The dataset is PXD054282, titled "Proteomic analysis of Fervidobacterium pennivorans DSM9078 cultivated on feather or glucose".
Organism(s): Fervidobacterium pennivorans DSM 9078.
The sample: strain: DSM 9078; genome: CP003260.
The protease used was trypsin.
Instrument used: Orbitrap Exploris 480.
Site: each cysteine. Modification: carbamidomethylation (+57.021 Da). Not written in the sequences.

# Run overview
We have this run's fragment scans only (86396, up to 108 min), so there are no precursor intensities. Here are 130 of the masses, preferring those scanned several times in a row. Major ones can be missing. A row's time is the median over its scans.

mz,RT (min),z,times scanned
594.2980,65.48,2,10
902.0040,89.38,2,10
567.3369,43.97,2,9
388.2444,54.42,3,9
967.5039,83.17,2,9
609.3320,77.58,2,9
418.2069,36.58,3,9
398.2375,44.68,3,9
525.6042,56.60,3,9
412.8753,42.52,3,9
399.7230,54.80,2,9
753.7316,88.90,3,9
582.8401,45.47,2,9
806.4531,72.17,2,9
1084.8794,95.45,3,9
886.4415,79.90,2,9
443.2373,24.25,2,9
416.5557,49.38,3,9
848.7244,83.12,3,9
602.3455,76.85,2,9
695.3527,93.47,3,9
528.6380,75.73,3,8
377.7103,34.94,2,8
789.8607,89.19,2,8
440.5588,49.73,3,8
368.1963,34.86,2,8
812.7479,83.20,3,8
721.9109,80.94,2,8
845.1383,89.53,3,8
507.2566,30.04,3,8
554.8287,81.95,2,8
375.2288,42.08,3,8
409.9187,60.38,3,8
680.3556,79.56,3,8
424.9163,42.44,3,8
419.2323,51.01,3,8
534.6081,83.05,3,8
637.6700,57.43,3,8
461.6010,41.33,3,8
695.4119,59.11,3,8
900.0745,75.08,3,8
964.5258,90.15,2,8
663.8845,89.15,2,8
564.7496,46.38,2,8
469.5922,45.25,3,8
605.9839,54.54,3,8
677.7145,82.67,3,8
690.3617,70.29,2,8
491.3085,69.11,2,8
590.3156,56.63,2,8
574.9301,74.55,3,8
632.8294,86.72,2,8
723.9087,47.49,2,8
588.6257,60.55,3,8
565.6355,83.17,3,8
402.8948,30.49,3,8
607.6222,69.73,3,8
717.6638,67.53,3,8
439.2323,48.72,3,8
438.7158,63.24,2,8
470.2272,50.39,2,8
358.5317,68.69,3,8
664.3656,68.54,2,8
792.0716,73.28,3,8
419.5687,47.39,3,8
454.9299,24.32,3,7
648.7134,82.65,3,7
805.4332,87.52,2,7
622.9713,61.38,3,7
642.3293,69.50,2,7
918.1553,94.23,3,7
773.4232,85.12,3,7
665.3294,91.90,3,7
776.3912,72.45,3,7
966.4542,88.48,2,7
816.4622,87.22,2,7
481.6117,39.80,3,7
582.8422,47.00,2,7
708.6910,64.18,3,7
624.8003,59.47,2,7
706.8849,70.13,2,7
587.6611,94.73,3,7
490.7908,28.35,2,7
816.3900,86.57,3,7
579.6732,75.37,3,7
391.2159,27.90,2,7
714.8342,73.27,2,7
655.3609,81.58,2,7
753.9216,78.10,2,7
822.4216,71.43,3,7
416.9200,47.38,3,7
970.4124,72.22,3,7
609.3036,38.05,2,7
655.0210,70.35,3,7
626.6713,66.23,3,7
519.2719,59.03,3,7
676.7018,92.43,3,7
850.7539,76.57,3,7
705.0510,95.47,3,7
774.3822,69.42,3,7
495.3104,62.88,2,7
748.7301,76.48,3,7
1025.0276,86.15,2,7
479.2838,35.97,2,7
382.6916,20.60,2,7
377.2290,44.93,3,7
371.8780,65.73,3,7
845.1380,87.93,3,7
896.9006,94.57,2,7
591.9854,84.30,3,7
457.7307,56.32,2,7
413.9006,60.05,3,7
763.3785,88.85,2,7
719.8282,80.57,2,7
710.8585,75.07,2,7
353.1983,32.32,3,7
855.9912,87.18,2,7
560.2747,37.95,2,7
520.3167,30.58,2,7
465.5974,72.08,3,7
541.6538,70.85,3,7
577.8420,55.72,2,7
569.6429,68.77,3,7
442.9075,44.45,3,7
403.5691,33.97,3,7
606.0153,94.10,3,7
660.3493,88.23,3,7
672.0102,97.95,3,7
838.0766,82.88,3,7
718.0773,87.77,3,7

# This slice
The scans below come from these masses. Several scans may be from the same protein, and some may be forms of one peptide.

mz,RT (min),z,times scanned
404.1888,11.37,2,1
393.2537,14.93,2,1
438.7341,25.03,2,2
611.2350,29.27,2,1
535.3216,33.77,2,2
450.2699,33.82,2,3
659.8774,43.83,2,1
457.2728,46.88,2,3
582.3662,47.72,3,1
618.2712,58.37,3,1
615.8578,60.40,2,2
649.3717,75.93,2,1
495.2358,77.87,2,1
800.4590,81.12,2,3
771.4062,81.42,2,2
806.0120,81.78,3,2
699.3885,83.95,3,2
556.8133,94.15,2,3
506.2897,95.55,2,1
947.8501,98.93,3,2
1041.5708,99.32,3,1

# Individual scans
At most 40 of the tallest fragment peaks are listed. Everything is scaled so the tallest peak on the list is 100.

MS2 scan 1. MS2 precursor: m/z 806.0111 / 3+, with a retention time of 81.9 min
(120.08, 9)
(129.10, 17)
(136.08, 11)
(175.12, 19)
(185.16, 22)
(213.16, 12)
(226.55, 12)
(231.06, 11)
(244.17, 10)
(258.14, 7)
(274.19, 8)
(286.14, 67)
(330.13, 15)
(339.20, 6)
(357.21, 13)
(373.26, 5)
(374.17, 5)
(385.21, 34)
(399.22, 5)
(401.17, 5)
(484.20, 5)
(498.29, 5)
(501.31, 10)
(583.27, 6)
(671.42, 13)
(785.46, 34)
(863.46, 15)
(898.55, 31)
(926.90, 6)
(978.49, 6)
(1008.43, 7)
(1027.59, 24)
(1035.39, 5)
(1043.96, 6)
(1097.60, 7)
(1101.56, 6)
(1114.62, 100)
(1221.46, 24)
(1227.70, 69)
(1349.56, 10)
Labelled peaks: 120.08 = immonium F; 136.08 = immonium Y; 175.12 = y1; 231.06 = b2; 330.13 = b3; 401.17 = b4; 926.90 = y15 2+; 1008.43 = y16 2+; 1043.96 = y17 2+; 1221.46 = y9; 1349.56 = y10
Leading candidate: DDVAYGFDALKGEYCNMYER
Confidence: 90%
Lower-ranked matches: none found

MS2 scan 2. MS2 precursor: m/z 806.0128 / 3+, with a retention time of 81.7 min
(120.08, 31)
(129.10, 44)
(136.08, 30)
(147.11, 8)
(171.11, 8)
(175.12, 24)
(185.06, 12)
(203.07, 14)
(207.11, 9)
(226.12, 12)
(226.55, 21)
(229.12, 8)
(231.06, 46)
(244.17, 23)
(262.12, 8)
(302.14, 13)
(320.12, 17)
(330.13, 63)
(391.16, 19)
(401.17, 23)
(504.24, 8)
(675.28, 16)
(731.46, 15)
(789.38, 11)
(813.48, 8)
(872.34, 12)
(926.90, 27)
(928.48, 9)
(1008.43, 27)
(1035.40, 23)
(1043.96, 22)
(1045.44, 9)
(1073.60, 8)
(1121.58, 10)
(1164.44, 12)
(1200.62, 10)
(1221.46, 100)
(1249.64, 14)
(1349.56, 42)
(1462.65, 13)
The same precursor as scan 1 and at about the same time. Recurring here: that scan's b3, b4, y1, y9, y10, y15 2+, y16 2+ and y17 2+.
Labelled peaks: 120.08 = immonium F; 136.08 = immonium Y; 171.11 = int VA; 175.12 = y1; 203.07 = a2; 231.06 = b2; 302.14 = a3; 320.12 = int GFD; 330.13 = b3; 391.16 = int GFDA; 401.17 = b4; 675.28 = y10 2+; 872.34 = y6; 926.90 = y15 2+; 1008.43 = y16 2+; 1035.40 = y7; 1043.96 = y17 2+; 1164.44 = y8; 1221.46 = y9; 1349.56 = y10; 1462.65 = y11
Leading candidate: DDVAYGFDALKGEYCNMYER
Confidence: 99%
Lower-ranked matches: none found

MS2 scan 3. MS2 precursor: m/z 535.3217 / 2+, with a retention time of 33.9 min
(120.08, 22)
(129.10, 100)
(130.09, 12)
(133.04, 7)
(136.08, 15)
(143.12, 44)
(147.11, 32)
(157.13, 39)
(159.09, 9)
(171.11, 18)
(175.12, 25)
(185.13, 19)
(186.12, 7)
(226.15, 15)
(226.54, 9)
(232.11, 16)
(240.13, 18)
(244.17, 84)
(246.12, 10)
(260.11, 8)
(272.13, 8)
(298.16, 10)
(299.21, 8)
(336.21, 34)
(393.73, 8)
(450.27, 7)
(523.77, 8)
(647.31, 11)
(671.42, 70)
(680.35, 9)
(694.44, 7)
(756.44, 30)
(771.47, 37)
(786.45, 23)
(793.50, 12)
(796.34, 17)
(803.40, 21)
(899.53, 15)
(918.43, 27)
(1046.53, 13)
Labelled peaks: 143.12 = a2; 171.11 = b2; 175.12 = y1; 299.21 = int AKV; 336.21 = y6 2+; 393.73 = y7 2+; 450.27 = y8 2+; 671.42 = y6; 786.45 = y7; 899.53 = y8
Leading candidate: GIIDPAKVTR
Confidence: 90%
Lower-ranked matches: none found

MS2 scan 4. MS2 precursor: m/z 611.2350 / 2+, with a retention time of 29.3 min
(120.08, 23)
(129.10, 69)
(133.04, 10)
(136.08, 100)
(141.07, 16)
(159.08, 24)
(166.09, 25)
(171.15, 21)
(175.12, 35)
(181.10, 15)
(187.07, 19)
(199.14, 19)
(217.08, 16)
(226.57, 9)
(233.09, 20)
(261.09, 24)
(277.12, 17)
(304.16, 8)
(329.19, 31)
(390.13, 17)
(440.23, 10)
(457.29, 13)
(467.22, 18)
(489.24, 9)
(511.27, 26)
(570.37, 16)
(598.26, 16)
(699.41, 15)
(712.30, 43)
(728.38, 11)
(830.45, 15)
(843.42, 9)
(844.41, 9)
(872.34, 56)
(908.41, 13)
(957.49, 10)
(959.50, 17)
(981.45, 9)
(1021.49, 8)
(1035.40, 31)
Relative to scan 2, the neutral mass is about 1194.56 Da lighter. The peaks in common include scan 2's y1, y6 and y7.
Labelled peaks: 133.04 = immonium C(cam); 136.08 = immonium Y; 159.08 = a2; 175.12 = y1; 187.07 = b2; 304.16 = y2; 467.22 = y3; 598.26 = y4; 712.30 = y5; 872.34 = y6; 1035.40 = y7
Leading candidate: GEYCNMYER
Confidence: 99%
Lower-ranked matches: none found

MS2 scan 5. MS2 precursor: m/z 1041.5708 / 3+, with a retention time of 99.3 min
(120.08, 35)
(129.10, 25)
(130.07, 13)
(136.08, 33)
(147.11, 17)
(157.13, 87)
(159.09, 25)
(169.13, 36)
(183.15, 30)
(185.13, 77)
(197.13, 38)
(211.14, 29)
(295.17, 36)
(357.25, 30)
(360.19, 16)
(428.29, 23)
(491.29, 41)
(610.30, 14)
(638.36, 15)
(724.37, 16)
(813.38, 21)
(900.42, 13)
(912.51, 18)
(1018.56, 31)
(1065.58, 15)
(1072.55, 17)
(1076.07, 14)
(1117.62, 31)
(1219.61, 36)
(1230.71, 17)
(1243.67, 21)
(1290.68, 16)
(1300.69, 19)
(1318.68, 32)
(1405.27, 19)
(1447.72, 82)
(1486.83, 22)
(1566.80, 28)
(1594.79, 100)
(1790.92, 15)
Labelled peaks: 129.10 = y1-H2O; 136.08 = immonium Y; 147.11 = y1; 157.13 = a2; 185.13 = b2; 357.25 = y3; 428.29 = y4; 1018.56 = y9; 1065.58 = y20 2+; 1117.62 = y10; 1230.71 = y11; 1243.67 = y23 2+; 1405.27 = y26 2+; 1486.83 = y14
Leading candidate: AIEPLLNELTGDEKLGAQIVYNALEAPIK
Confidence: 90%
Lower-ranked matches: none found

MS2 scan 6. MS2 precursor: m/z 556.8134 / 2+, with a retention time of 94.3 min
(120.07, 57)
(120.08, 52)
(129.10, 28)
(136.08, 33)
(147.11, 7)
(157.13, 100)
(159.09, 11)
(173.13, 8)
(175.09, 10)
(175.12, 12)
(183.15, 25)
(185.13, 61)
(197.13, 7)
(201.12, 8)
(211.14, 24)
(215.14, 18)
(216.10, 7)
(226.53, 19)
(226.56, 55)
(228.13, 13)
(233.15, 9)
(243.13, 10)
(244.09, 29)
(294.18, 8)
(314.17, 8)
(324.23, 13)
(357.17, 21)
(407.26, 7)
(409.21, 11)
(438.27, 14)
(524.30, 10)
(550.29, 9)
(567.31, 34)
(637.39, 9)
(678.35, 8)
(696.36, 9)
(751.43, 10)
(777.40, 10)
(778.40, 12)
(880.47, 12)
Labelled peaks: 120.07 = y1; 157.13 = a2; 185.13 = b2; 215.14 = y2-H2O; 233.15 = y2; 314.17 = b3; 324.23 = int PLL; 357.17 = int LNE; 438.27 = int PLLN; 524.30 = b5; 567.31 = int PLLNE; 637.39 = b6; 751.43 = b7; 880.47 = b8
Leading candidate: AIEPLLNELT
Confidence: 99%
Lower-ranked matches: none found

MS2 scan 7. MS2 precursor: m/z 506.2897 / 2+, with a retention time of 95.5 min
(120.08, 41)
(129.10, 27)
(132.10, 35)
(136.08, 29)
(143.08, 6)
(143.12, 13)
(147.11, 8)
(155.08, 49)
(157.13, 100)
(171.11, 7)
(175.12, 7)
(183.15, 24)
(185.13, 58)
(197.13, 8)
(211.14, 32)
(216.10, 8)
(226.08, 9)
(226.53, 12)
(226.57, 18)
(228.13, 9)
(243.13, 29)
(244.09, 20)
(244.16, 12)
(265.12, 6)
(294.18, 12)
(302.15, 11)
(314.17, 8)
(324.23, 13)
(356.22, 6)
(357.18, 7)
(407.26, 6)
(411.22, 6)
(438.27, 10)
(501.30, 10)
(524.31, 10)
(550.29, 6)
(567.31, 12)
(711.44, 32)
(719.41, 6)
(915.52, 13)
Against scan 6, the neutral mass is about 101.05 Da lighter. Recurring here: scan 6's b2, b3 and b5. Shifted by that mass: scan 6's y2 to 132.10 (y1 here).
Labelled peaks: 132.10 = y1; 157.13 = a2; 185.13 = b2; 243.13 = y2-H2O; 314.17 = b3; 324.23 = int PLL; 357.18 = y3-H2O; 411.22 = b4; 438.27 = int PLLN; 524.31 = b5; 567.31 = int PLLNE
Leading candidate: AIEPLLNEL
Confidence: 99%
Lower-ranked matches: none found

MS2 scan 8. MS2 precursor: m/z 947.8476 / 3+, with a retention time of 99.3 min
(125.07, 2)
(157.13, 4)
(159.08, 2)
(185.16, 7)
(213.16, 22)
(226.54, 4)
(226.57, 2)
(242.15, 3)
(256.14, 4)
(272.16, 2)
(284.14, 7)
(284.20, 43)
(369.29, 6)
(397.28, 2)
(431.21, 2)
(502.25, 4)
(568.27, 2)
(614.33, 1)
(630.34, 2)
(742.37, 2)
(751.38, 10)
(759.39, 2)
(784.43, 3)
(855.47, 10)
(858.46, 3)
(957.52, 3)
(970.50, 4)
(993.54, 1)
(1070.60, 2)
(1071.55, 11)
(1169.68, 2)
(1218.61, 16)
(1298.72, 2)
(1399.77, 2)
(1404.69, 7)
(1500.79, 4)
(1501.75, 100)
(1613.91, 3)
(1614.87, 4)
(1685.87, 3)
Labelled peaks: 159.08 = b2; 272.16 = b3; 502.25 = y4; 568.27 = b6-NH3; 630.34 = y5; 742.37 = y6-NH3; 759.39 = y6; 855.47 = y15-NH3 2+; 858.46 = y7; 957.52 = y8; 993.54 = y18 2+; 1070.60 = y9; 1169.68 = y10; 1298.72 = y11; 1399.77 = y12; 1500.79 = y13; 1613.91 = y14
Leading candidate: SALQNAASIAGMLLTTEVLVVEKPEEK
Confidence: 99%
Lower-ranked matches: none found

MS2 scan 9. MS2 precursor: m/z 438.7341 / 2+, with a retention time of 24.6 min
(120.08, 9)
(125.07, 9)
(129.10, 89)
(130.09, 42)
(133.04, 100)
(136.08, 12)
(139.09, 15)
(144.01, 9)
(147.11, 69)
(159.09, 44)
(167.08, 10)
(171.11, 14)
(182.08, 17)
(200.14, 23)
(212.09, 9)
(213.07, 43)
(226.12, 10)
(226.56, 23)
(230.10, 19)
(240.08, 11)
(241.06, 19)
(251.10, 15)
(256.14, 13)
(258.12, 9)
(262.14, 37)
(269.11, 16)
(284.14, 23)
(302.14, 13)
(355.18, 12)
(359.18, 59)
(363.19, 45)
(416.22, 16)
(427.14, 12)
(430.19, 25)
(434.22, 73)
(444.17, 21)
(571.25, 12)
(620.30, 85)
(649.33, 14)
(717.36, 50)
Labelled peaks: no assignments
Leading candidate: unassigned
Some peaks fit a peptide that may have been co-isolated: CPWATDK [z=2] - 147.11 = y1; 262.14 = y2; 363.19 = y3; 434.22 = y4; 444.17 = b3; 620.30 = y5; 717.36 = y6

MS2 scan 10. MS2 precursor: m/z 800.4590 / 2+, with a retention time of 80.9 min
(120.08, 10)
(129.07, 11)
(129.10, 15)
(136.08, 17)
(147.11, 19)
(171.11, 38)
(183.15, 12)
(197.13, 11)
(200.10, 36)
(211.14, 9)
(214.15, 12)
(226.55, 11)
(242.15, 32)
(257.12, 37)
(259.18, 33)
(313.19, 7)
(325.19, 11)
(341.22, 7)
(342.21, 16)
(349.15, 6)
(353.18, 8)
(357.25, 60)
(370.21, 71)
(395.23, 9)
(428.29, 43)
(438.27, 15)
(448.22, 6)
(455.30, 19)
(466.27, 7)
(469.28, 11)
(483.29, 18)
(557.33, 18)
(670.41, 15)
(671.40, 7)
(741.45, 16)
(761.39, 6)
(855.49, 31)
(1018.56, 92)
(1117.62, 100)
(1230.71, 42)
Compared with scan 5, this peptide measures about 1522.79 Da lighter. Shared peaks include scan 5's y1, y3, y4, y9, y10 and y11.
Labelled peaks: 129.07 = int GA; 129.10 = y1-H2O; 136.08 = immonium Y; 147.11 = y1; 171.11 = b2; 183.15 = int PI-CO; 200.10 = int AQ; 211.14 = int PI; 214.15 = a3; 242.15 = b3; 257.12 = int GAQ; 313.19 = int AQI; 341.22 = int QIV; 342.21 = a4; 349.15 = int YNA; 353.18 = b4-NH3; 357.25 = y3; 370.21 = b4; 428.29 = y4; 448.22 = int VYNA; 455.30 = a5; 466.27 = b5-NH3; 483.29 = b5; 557.33 = y5; 670.41 = y6; 741.45 = y7; 855.49 = y8; 1018.56 = y9; 1117.62 = y10; 1230.71 = y11
Leading candidate: LGAQIVYNALEAPIK
Confidence: 99%
Lower-ranked matches: none found

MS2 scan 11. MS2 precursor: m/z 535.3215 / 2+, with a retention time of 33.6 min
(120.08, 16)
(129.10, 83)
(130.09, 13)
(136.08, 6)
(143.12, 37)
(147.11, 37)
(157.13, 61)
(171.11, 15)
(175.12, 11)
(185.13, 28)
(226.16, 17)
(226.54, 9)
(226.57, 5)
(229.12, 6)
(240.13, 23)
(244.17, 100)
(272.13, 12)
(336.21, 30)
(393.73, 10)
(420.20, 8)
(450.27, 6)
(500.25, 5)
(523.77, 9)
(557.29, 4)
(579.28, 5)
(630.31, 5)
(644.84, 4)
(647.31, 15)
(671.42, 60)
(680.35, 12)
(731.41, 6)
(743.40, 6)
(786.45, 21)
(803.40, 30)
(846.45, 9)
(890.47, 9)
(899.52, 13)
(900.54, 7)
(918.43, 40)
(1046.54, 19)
Same precursor as scan 3 and at about the same time. The peaks in common include scan 3's b2, y1, y6, y6 2+, y7, y7 2+, y8 and y8 2+.
Labelled peaks: 143.12 = a2; 171.11 = b2; 175.12 = y1; 336.21 = y6 2+; 393.73 = y7 2+; 450.27 = y8 2+; 671.42 = y6; 786.45 = y7; 899.52 = y8
Leading candidate: GIIDPAKVTR
Confidence: 90%
Lower-ranked matches: none found

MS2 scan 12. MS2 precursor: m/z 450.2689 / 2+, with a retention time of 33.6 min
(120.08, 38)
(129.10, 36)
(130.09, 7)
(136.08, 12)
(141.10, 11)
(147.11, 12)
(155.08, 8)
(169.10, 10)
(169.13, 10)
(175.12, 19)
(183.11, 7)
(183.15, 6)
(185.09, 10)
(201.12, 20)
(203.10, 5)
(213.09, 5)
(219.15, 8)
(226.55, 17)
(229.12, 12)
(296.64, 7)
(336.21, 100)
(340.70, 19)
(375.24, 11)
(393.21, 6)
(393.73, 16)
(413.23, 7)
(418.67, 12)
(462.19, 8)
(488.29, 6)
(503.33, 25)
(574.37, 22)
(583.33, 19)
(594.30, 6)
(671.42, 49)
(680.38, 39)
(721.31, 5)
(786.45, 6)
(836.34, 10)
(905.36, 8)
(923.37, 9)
Relative to scan 11, this peptide measures about 170.11 Da lighter. Recurring here: that scan's y1, y6, y6 2+, y7 and y7 2+.
Labelled peaks: 141.10 = int PA-CO; 169.10 = int PA; 175.12 = y1; 185.09 = int DP-CO; 201.12 = a2; 213.09 = int DP; 229.12 = b2; 336.21 = y6 2+; 375.24 = y3; 393.73 = y7 2+; 503.33 = y4; 574.37 = y5; 671.42 = y6; 786.45 = y7
Leading candidate: IDPAKVTR
Confidence: 99%
Lower-ranked matches: none found

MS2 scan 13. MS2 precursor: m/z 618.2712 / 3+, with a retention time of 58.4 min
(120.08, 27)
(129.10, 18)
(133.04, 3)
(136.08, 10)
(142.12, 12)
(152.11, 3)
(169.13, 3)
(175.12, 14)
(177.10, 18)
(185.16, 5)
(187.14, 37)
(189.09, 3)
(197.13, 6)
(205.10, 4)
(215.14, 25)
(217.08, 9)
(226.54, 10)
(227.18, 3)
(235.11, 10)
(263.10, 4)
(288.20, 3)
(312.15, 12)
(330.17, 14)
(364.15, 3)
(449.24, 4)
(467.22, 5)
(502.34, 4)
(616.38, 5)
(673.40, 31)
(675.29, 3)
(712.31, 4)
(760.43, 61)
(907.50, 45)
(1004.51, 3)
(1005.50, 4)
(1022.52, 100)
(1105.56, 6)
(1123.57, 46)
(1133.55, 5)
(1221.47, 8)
Compared with scan 2, this peptide measures about 563.22 Da lighter. The peaks in common include that scan's y1, y9 and y10 2+.
Labelled peaks: 120.08 = immonium F; 133.04 = immonium C(cam); 136.08 = immonium Y; 175.12 = y1; 177.10 = a2; 205.10 = b2; 467.22 = y3; 675.29 = y10 2+; 712.31 = y5; 1221.47 = y9
Leading candidate: GFDALKGEYCNMYER
Confidence: 85%
Lower-ranked matches: none of these, probability 15%

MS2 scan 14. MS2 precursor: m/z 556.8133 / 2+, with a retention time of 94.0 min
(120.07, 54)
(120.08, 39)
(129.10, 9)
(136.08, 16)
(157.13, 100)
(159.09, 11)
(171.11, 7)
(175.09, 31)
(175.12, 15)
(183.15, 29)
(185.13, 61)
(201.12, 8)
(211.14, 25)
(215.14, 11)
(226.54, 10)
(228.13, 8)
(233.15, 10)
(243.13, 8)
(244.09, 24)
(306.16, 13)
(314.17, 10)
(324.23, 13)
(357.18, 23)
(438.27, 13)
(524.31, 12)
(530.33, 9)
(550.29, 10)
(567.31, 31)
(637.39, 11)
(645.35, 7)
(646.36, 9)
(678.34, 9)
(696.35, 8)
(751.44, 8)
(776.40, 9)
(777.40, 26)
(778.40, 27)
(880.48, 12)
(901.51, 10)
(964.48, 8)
The same precursor as scan 6 and at about the same time. The peaks in common include that scan's b2, b3, b5, b6, b7, b8, y1 and y2.
Labelled peaks: 120.07 = y1; 157.13 = a2; 185.13 = b2; 215.14 = y2-H2O; 233.15 = y2; 314.17 = b3; 324.23 = int PLL; 357.18 = int LNE; 438.27 = int PLLN; 524.31 = b5; 567.31 = int PLLNE; 637.39 = b6; 751.44 = b7; 880.48 = b8
Leading candidate: AIEPLLNELT
Confidence: 99%
Lower-ranked matches: none found

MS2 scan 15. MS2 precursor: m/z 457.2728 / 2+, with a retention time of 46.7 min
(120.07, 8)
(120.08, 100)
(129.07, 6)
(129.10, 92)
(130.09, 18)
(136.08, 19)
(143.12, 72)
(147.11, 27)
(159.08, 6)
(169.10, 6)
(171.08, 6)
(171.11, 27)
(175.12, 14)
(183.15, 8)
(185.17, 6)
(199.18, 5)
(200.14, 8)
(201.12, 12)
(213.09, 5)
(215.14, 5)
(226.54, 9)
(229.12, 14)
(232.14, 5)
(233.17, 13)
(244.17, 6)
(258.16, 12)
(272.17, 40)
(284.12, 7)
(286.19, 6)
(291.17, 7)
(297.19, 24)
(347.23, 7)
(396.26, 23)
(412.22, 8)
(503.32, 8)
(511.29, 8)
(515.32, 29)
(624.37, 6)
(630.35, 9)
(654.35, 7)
Compared with scan 11, this peptide measures about 156.10 Da lighter. The peaks in common include scan 11's b2. Shifted by that mass, divided by the ion's charge: that scan's y6 to 515.32 (y5 here), y6 2+ to 258.16 (y5 2+ here), y7 to 630.35 (y6 here).
Labelled peaks: 120.07 = y1; 143.12 = a2; 171.11 = b2; 201.12 = y2-H2O; 258.16 = y5 2+; 284.12 = int DPA; 297.19 = int PAK; 347.23 = y3; 396.26 = int PAKV; 412.22 = int DPAK; 515.32 = y5; 630.35 = y6
Leading candidate: GIIDPAKVT
Confidence: 98%
Lower-ranked matches: none found

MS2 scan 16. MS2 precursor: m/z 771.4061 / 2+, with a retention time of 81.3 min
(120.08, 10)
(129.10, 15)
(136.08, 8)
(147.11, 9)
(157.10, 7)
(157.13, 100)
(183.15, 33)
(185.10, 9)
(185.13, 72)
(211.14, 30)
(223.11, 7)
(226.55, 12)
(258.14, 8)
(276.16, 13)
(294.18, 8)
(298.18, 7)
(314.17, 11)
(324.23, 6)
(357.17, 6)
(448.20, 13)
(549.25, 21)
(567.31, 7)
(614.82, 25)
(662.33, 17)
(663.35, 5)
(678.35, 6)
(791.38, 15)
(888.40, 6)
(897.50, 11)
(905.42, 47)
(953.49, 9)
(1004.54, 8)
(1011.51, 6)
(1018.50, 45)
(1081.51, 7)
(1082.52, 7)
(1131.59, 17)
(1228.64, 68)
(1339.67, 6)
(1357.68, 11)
Relative to scan 6, this peptide measures about 429.19 Da heavier. The peaks in common include scan 6's b2 and b3. Shifted by that mass: that scan's y1 to 549.25 (y5 here), y2 to 662.33 (y6 here).
Labelled peaks: 129.10 = y1-H2O; 147.11 = y1; 157.13 = a2; 183.15 = int PL-CO; 185.13 = b2; 211.14 = int PL; 258.14 = y2-H2O; 276.16 = y2; 314.17 = b3; 324.23 = int PLL; 357.17 = int LNE; 549.25 = y5; 567.31 = int PLLNE; 614.82 = y11 2+; 662.33 = y6; 791.38 = y7; 888.40 = y8-NH3; 905.42 = y8; 1018.50 = y9; 1131.59 = y10; 1228.64 = y11; 1339.67 = y12-H2O; 1357.68 = y12
Leading candidate: AIEPLLNELTGDEK
Confidence: 99%
Lower-ranked matches: none found

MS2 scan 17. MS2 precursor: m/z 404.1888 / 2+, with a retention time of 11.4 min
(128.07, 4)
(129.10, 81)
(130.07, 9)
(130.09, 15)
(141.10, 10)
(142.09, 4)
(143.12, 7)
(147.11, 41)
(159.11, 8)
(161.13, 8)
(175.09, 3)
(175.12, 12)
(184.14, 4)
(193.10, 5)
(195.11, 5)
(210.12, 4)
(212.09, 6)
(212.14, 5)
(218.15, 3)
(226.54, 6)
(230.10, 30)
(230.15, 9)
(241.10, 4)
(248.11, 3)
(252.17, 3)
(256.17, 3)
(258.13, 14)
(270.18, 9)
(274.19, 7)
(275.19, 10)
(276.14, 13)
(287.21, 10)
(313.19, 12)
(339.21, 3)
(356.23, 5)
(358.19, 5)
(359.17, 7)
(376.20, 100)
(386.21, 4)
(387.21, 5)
Labelled peaks: no assignments
Leading candidate: no confident match

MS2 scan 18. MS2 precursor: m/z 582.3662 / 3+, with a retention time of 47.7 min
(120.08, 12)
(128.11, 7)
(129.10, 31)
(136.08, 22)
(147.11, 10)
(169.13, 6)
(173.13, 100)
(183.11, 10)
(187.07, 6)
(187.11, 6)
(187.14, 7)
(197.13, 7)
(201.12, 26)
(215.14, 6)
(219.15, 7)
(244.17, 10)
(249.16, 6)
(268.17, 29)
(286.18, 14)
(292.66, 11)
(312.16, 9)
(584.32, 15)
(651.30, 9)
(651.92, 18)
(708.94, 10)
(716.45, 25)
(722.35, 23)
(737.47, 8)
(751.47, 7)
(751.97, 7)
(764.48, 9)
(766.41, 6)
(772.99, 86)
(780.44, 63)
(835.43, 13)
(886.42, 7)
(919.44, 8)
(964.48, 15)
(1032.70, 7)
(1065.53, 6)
Labelled peaks: 129.10 = y1-H2O; 147.11 = y1; 169.13 = int PV-CO; 173.13 = a2; 183.11 = b2-H2O; 197.13 = int PV; 201.12 = b2; 244.17 = y2; 651.92 = y11 2+; 716.45 = y12 2+; 751.47 = b13 2+; 751.97 = b13 2+ 13C; 764.48 = y13-NH3 2+; 772.99 = y13 2+; 1032.70 = y9
Leading candidate: SIIENRPILIRPVPK
Confidence: 55%
Lower-ranked matches: SILENRPILIRPVPK, probability 35%
The I/L forms fit the peaks equally well.
Probably mixed in: VTEIAFEEAR [z=2] - 722.35 = y6; 835.43 = y7; 919.44 = b8; 964.48 = y8; 1065.53 = y9

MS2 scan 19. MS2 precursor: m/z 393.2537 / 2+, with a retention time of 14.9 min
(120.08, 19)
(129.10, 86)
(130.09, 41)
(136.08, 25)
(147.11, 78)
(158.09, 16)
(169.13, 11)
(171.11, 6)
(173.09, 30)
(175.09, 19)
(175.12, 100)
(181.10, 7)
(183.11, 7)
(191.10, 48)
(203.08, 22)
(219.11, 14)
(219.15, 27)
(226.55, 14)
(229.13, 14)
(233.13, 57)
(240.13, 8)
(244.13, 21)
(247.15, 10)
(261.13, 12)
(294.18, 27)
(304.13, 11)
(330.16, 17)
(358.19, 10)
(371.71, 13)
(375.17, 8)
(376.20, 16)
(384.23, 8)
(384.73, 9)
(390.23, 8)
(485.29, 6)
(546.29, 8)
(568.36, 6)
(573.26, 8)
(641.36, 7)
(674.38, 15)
Labelled peaks: 129.10 = y1-H2O; 130.09 = y1-NH3; 147.11 = y1; 568.36 = b5
Leading candidate: RLAVQAK
Confidence: 90%
Lower-ranked matches: none found

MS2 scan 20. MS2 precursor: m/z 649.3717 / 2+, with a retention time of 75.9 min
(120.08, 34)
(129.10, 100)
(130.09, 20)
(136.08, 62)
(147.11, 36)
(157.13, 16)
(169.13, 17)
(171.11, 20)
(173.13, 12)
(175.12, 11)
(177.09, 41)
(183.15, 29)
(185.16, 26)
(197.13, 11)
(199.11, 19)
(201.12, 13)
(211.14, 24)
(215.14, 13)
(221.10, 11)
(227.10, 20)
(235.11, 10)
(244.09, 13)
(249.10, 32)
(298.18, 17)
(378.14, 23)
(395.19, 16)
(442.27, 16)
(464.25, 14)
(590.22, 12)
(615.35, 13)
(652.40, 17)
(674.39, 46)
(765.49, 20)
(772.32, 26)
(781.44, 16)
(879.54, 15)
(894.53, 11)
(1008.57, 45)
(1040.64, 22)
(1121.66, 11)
Labelled peaks: 177.09 = y2; 442.27 = b4; 652.40 = b6; 765.49 = b7; 879.54 = b8; 1008.57 = b9; 1121.66 = b10
Leading candidate: KAIEPLLNELTG
Confidence: 99%
Lower-ranked matches: none found

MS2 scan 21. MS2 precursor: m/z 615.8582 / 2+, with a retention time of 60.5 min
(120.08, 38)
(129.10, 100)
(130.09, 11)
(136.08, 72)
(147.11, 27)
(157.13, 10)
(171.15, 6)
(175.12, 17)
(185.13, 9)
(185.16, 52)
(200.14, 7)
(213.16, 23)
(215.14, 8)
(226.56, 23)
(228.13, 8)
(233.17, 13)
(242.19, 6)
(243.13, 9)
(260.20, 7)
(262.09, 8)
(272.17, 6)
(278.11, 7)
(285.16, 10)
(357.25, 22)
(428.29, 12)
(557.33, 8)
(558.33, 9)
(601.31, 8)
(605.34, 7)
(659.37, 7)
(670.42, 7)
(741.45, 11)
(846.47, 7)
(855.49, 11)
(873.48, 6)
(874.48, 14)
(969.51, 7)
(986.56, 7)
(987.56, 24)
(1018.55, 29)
Compared with scan 10, the neutral mass is about 369.20 Da lighter. Shared peaks include scan 10's y1, y3, y4, y5, y6, y7, y8 and y9.
Labelled peaks: 129.10 = y1-H2O; 130.09 = y1-NH3; 136.08 = immonium Y; 147.11 = y1; 185.16 = a2; 213.16 = b2; 215.14 = int LE-CO; 242.19 = y2-H2O; 243.13 = int LE; 260.20 = y2; 278.11 = int YN; 357.25 = y3; 428.29 = y4; 557.33 = y5; 670.42 = y6; 741.45 = y7; 846.47 = a8; 855.49 = y8; 874.48 = b8; 1018.55 = y9
Leading candidate: IVYNALEAPIK
Confidence: 99%
Lower-ranked matches: none found

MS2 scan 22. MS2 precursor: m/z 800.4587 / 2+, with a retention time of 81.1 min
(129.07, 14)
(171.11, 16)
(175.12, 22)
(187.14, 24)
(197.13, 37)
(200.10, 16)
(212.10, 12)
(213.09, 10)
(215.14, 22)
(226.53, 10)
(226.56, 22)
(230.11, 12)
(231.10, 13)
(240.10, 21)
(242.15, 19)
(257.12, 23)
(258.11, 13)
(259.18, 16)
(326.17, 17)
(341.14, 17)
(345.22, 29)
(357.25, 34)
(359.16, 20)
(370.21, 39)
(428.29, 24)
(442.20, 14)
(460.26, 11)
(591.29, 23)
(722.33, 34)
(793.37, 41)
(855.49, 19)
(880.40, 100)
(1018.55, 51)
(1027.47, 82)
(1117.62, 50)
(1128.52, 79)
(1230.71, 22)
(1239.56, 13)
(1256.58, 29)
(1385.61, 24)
Same precursor as scan 10 and at about the same time. The peaks in common include scan 10's b3, b4, y3, y4, y8, y9, y10 and y11.
Labelled peaks: 171.11 = b2; 242.15 = b3; 257.12 = int GAQ; 357.25 = y3; 370.21 = b4; 428.29 = y4; 855.49 = y8; 1018.55 = y9; 1117.62 = y10; 1230.71 = y11
Leading candidate: LGAQIVYNALEAPIK
Confidence: 99%
Lower-ranked matches: none found
Probably mixed in: ITEQTFSAMMDAVR [z=2] - 175.12 = y1; 215.14 = b2; 345.22 = y3; 591.29 = y5; 722.33 = y6; 793.37 = y7; 880.40 = y8; 1027.47 = y9; 1128.52 = y10; 1256.58 = y11; 1385.61 = y12

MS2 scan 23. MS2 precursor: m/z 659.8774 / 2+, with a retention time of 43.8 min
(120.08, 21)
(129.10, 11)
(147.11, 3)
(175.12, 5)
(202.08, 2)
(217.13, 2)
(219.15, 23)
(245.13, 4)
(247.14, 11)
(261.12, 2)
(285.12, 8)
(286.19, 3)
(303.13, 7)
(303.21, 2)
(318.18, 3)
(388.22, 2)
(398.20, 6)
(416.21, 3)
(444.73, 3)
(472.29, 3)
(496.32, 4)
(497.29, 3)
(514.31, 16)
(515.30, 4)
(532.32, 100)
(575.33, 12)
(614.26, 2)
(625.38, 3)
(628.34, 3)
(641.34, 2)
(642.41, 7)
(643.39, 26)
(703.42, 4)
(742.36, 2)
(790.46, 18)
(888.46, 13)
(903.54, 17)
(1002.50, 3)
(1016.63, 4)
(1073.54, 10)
Labelled peaks: no assignments
Leading candidate: none found

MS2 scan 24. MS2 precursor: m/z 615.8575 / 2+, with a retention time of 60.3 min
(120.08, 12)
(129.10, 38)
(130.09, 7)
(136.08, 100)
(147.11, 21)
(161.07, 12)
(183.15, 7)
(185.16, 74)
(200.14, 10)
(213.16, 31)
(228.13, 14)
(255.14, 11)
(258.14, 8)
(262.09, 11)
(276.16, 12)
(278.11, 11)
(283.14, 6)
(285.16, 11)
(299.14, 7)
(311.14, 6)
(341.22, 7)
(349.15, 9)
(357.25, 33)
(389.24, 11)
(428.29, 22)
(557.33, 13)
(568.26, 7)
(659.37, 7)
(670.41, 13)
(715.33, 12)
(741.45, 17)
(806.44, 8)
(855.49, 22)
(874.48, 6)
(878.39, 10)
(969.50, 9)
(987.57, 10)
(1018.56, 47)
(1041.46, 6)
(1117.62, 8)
Same precursor as scan 21 and at about the same time. The peaks in common include that scan's y1, y3, y4, y5, y6, y7, y8 and y9.
Labelled peaks: 129.10 = y1-H2O; 130.09 = y1-NH3; 136.08 = immonium Y; 147.11 = y1; 185.16 = a2; 213.16 = b2; 278.11 = int YN; 349.15 = int YNA; 357.25 = y3; 428.29 = y4; 557.33 = y5; 670.41 = y6; 741.45 = y7; 855.49 = y8; 1018.56 = y9; 1117.62 = y10
Leading candidate: IVYNALEAPIK
Confidence: 99%
Lower-ranked matches: none found

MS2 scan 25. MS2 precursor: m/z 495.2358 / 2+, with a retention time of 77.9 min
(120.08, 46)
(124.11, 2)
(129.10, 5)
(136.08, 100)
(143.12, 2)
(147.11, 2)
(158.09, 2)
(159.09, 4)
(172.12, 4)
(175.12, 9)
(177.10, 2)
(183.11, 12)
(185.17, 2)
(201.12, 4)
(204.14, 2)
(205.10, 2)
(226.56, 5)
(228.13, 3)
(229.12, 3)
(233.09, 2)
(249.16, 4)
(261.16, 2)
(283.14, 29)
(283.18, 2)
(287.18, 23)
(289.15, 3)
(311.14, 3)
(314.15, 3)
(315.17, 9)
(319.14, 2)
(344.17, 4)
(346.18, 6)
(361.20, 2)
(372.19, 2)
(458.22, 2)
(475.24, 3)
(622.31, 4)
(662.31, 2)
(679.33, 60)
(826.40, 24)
Labelled peaks: 120.08 = immonium F; 136.08 = immonium Y; 158.09 = y1-NH3; 159.09 = immonium W; 175.12 = y1; 177.10 = int FG-CO; 205.10 = int FG; 283.14 = a2; 311.14 = b2; 319.14 = int GFN; 344.17 = y2-NH3; 361.20 = y2; 458.22 = y3-NH3; 475.24 = y3; 622.31 = y4; 662.31 = y5-NH3; 679.33 = y5; 826.40 = y6
Leading candidate: YFGFNWR
Confidence: 99%
Lower-ranked matches: none found

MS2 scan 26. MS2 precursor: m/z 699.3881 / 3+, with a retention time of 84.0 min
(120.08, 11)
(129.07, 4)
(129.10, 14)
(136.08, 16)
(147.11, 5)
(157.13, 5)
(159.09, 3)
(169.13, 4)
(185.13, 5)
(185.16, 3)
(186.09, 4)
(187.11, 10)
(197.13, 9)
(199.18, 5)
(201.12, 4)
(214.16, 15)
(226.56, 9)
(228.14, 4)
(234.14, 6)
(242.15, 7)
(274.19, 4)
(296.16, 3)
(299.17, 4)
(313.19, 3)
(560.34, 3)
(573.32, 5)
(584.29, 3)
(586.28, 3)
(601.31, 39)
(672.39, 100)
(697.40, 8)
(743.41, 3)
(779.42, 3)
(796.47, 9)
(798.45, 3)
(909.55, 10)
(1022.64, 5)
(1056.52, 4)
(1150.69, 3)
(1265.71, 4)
Labelled peaks: 129.10 = y1-H2O; 136.08 = immonium Y; 147.11 = y1; 214.16 = a2; 234.14 = y2; 242.15 = b2; 296.16 = b3-NH3; 299.17 = int ALN; 313.19 = b3; 560.34 = y5; 697.40 = y6; 743.41 = y14 2+; 796.47 = y7; 909.55 = y8; 1022.64 = y9; 1056.52 = b11-H2O; 1150.69 = y11; 1265.71 = y12
Leading candidate: QIALNAGYDGAIIVHNVLSK
Confidence: 99%
Lower-ranked matches: none found

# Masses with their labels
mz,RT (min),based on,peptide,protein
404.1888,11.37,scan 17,unassigned,-
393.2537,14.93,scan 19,RLAVQAK,"RecB family nuclease, putative, TM0106 family (H9UB63)"
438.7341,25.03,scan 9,unassigned,-
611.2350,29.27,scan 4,GEYCNMYER,groEL
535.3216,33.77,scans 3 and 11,GIIDPAKVTR,groEL
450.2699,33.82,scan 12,IDPAKVTR,groEL
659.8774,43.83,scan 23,unassigned,-
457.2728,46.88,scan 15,GIIDPAKVT,groEL
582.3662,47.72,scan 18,SIIENRPILIRPVPK (I or L uncertain),"RecB family nuclease, putative, TM0106 family (H9UB63)"
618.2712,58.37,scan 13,GFDALKGEYCNMYER,groEL
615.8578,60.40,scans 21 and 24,IVYNALEAPIK,groEL
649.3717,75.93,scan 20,KAIEPLLNELTG,groEL
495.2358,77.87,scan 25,YFGFNWR,"RecB family nuclease, putative, TM0106 family (H9UB63)"
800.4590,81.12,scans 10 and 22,LGAQIVYNALEAPIK,groEL
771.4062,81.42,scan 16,AIEPLLNELTGDEK,groEL
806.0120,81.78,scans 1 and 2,DDVAYGFDALKGEYCNMYER,groEL
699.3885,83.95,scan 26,QIALNAGYDGAIIVHNVLSK,groEL
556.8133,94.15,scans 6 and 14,AIEPLLNELT,groEL
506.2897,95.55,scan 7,AIEPLLNEL,groEL
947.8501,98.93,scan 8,SALQNAASIAGMLLTTEVLVVEKPEEK,groEL
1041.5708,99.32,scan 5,AIEPLLNELTGDEKLGAQIVYNALEAPIK,groEL

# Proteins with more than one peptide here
- Scans 1, 2, 3, 4, 5, 6, 7, 8, 10, 11, 12, 13, 14, 15, 16, 20, 21, 22, 24 and 26: 15 peptides of Chaperonin GroEL (groEL, H9U9J6). These scans cover residues 422-528 of its 538 residues.
- Scans 18, 19 and 25: 3 peptides of RecB family nuclease, putative, TM0106 family (Ferpe_0627, H9UB63). These scans cover residues 199-220 and 334-340 of its 390 residues.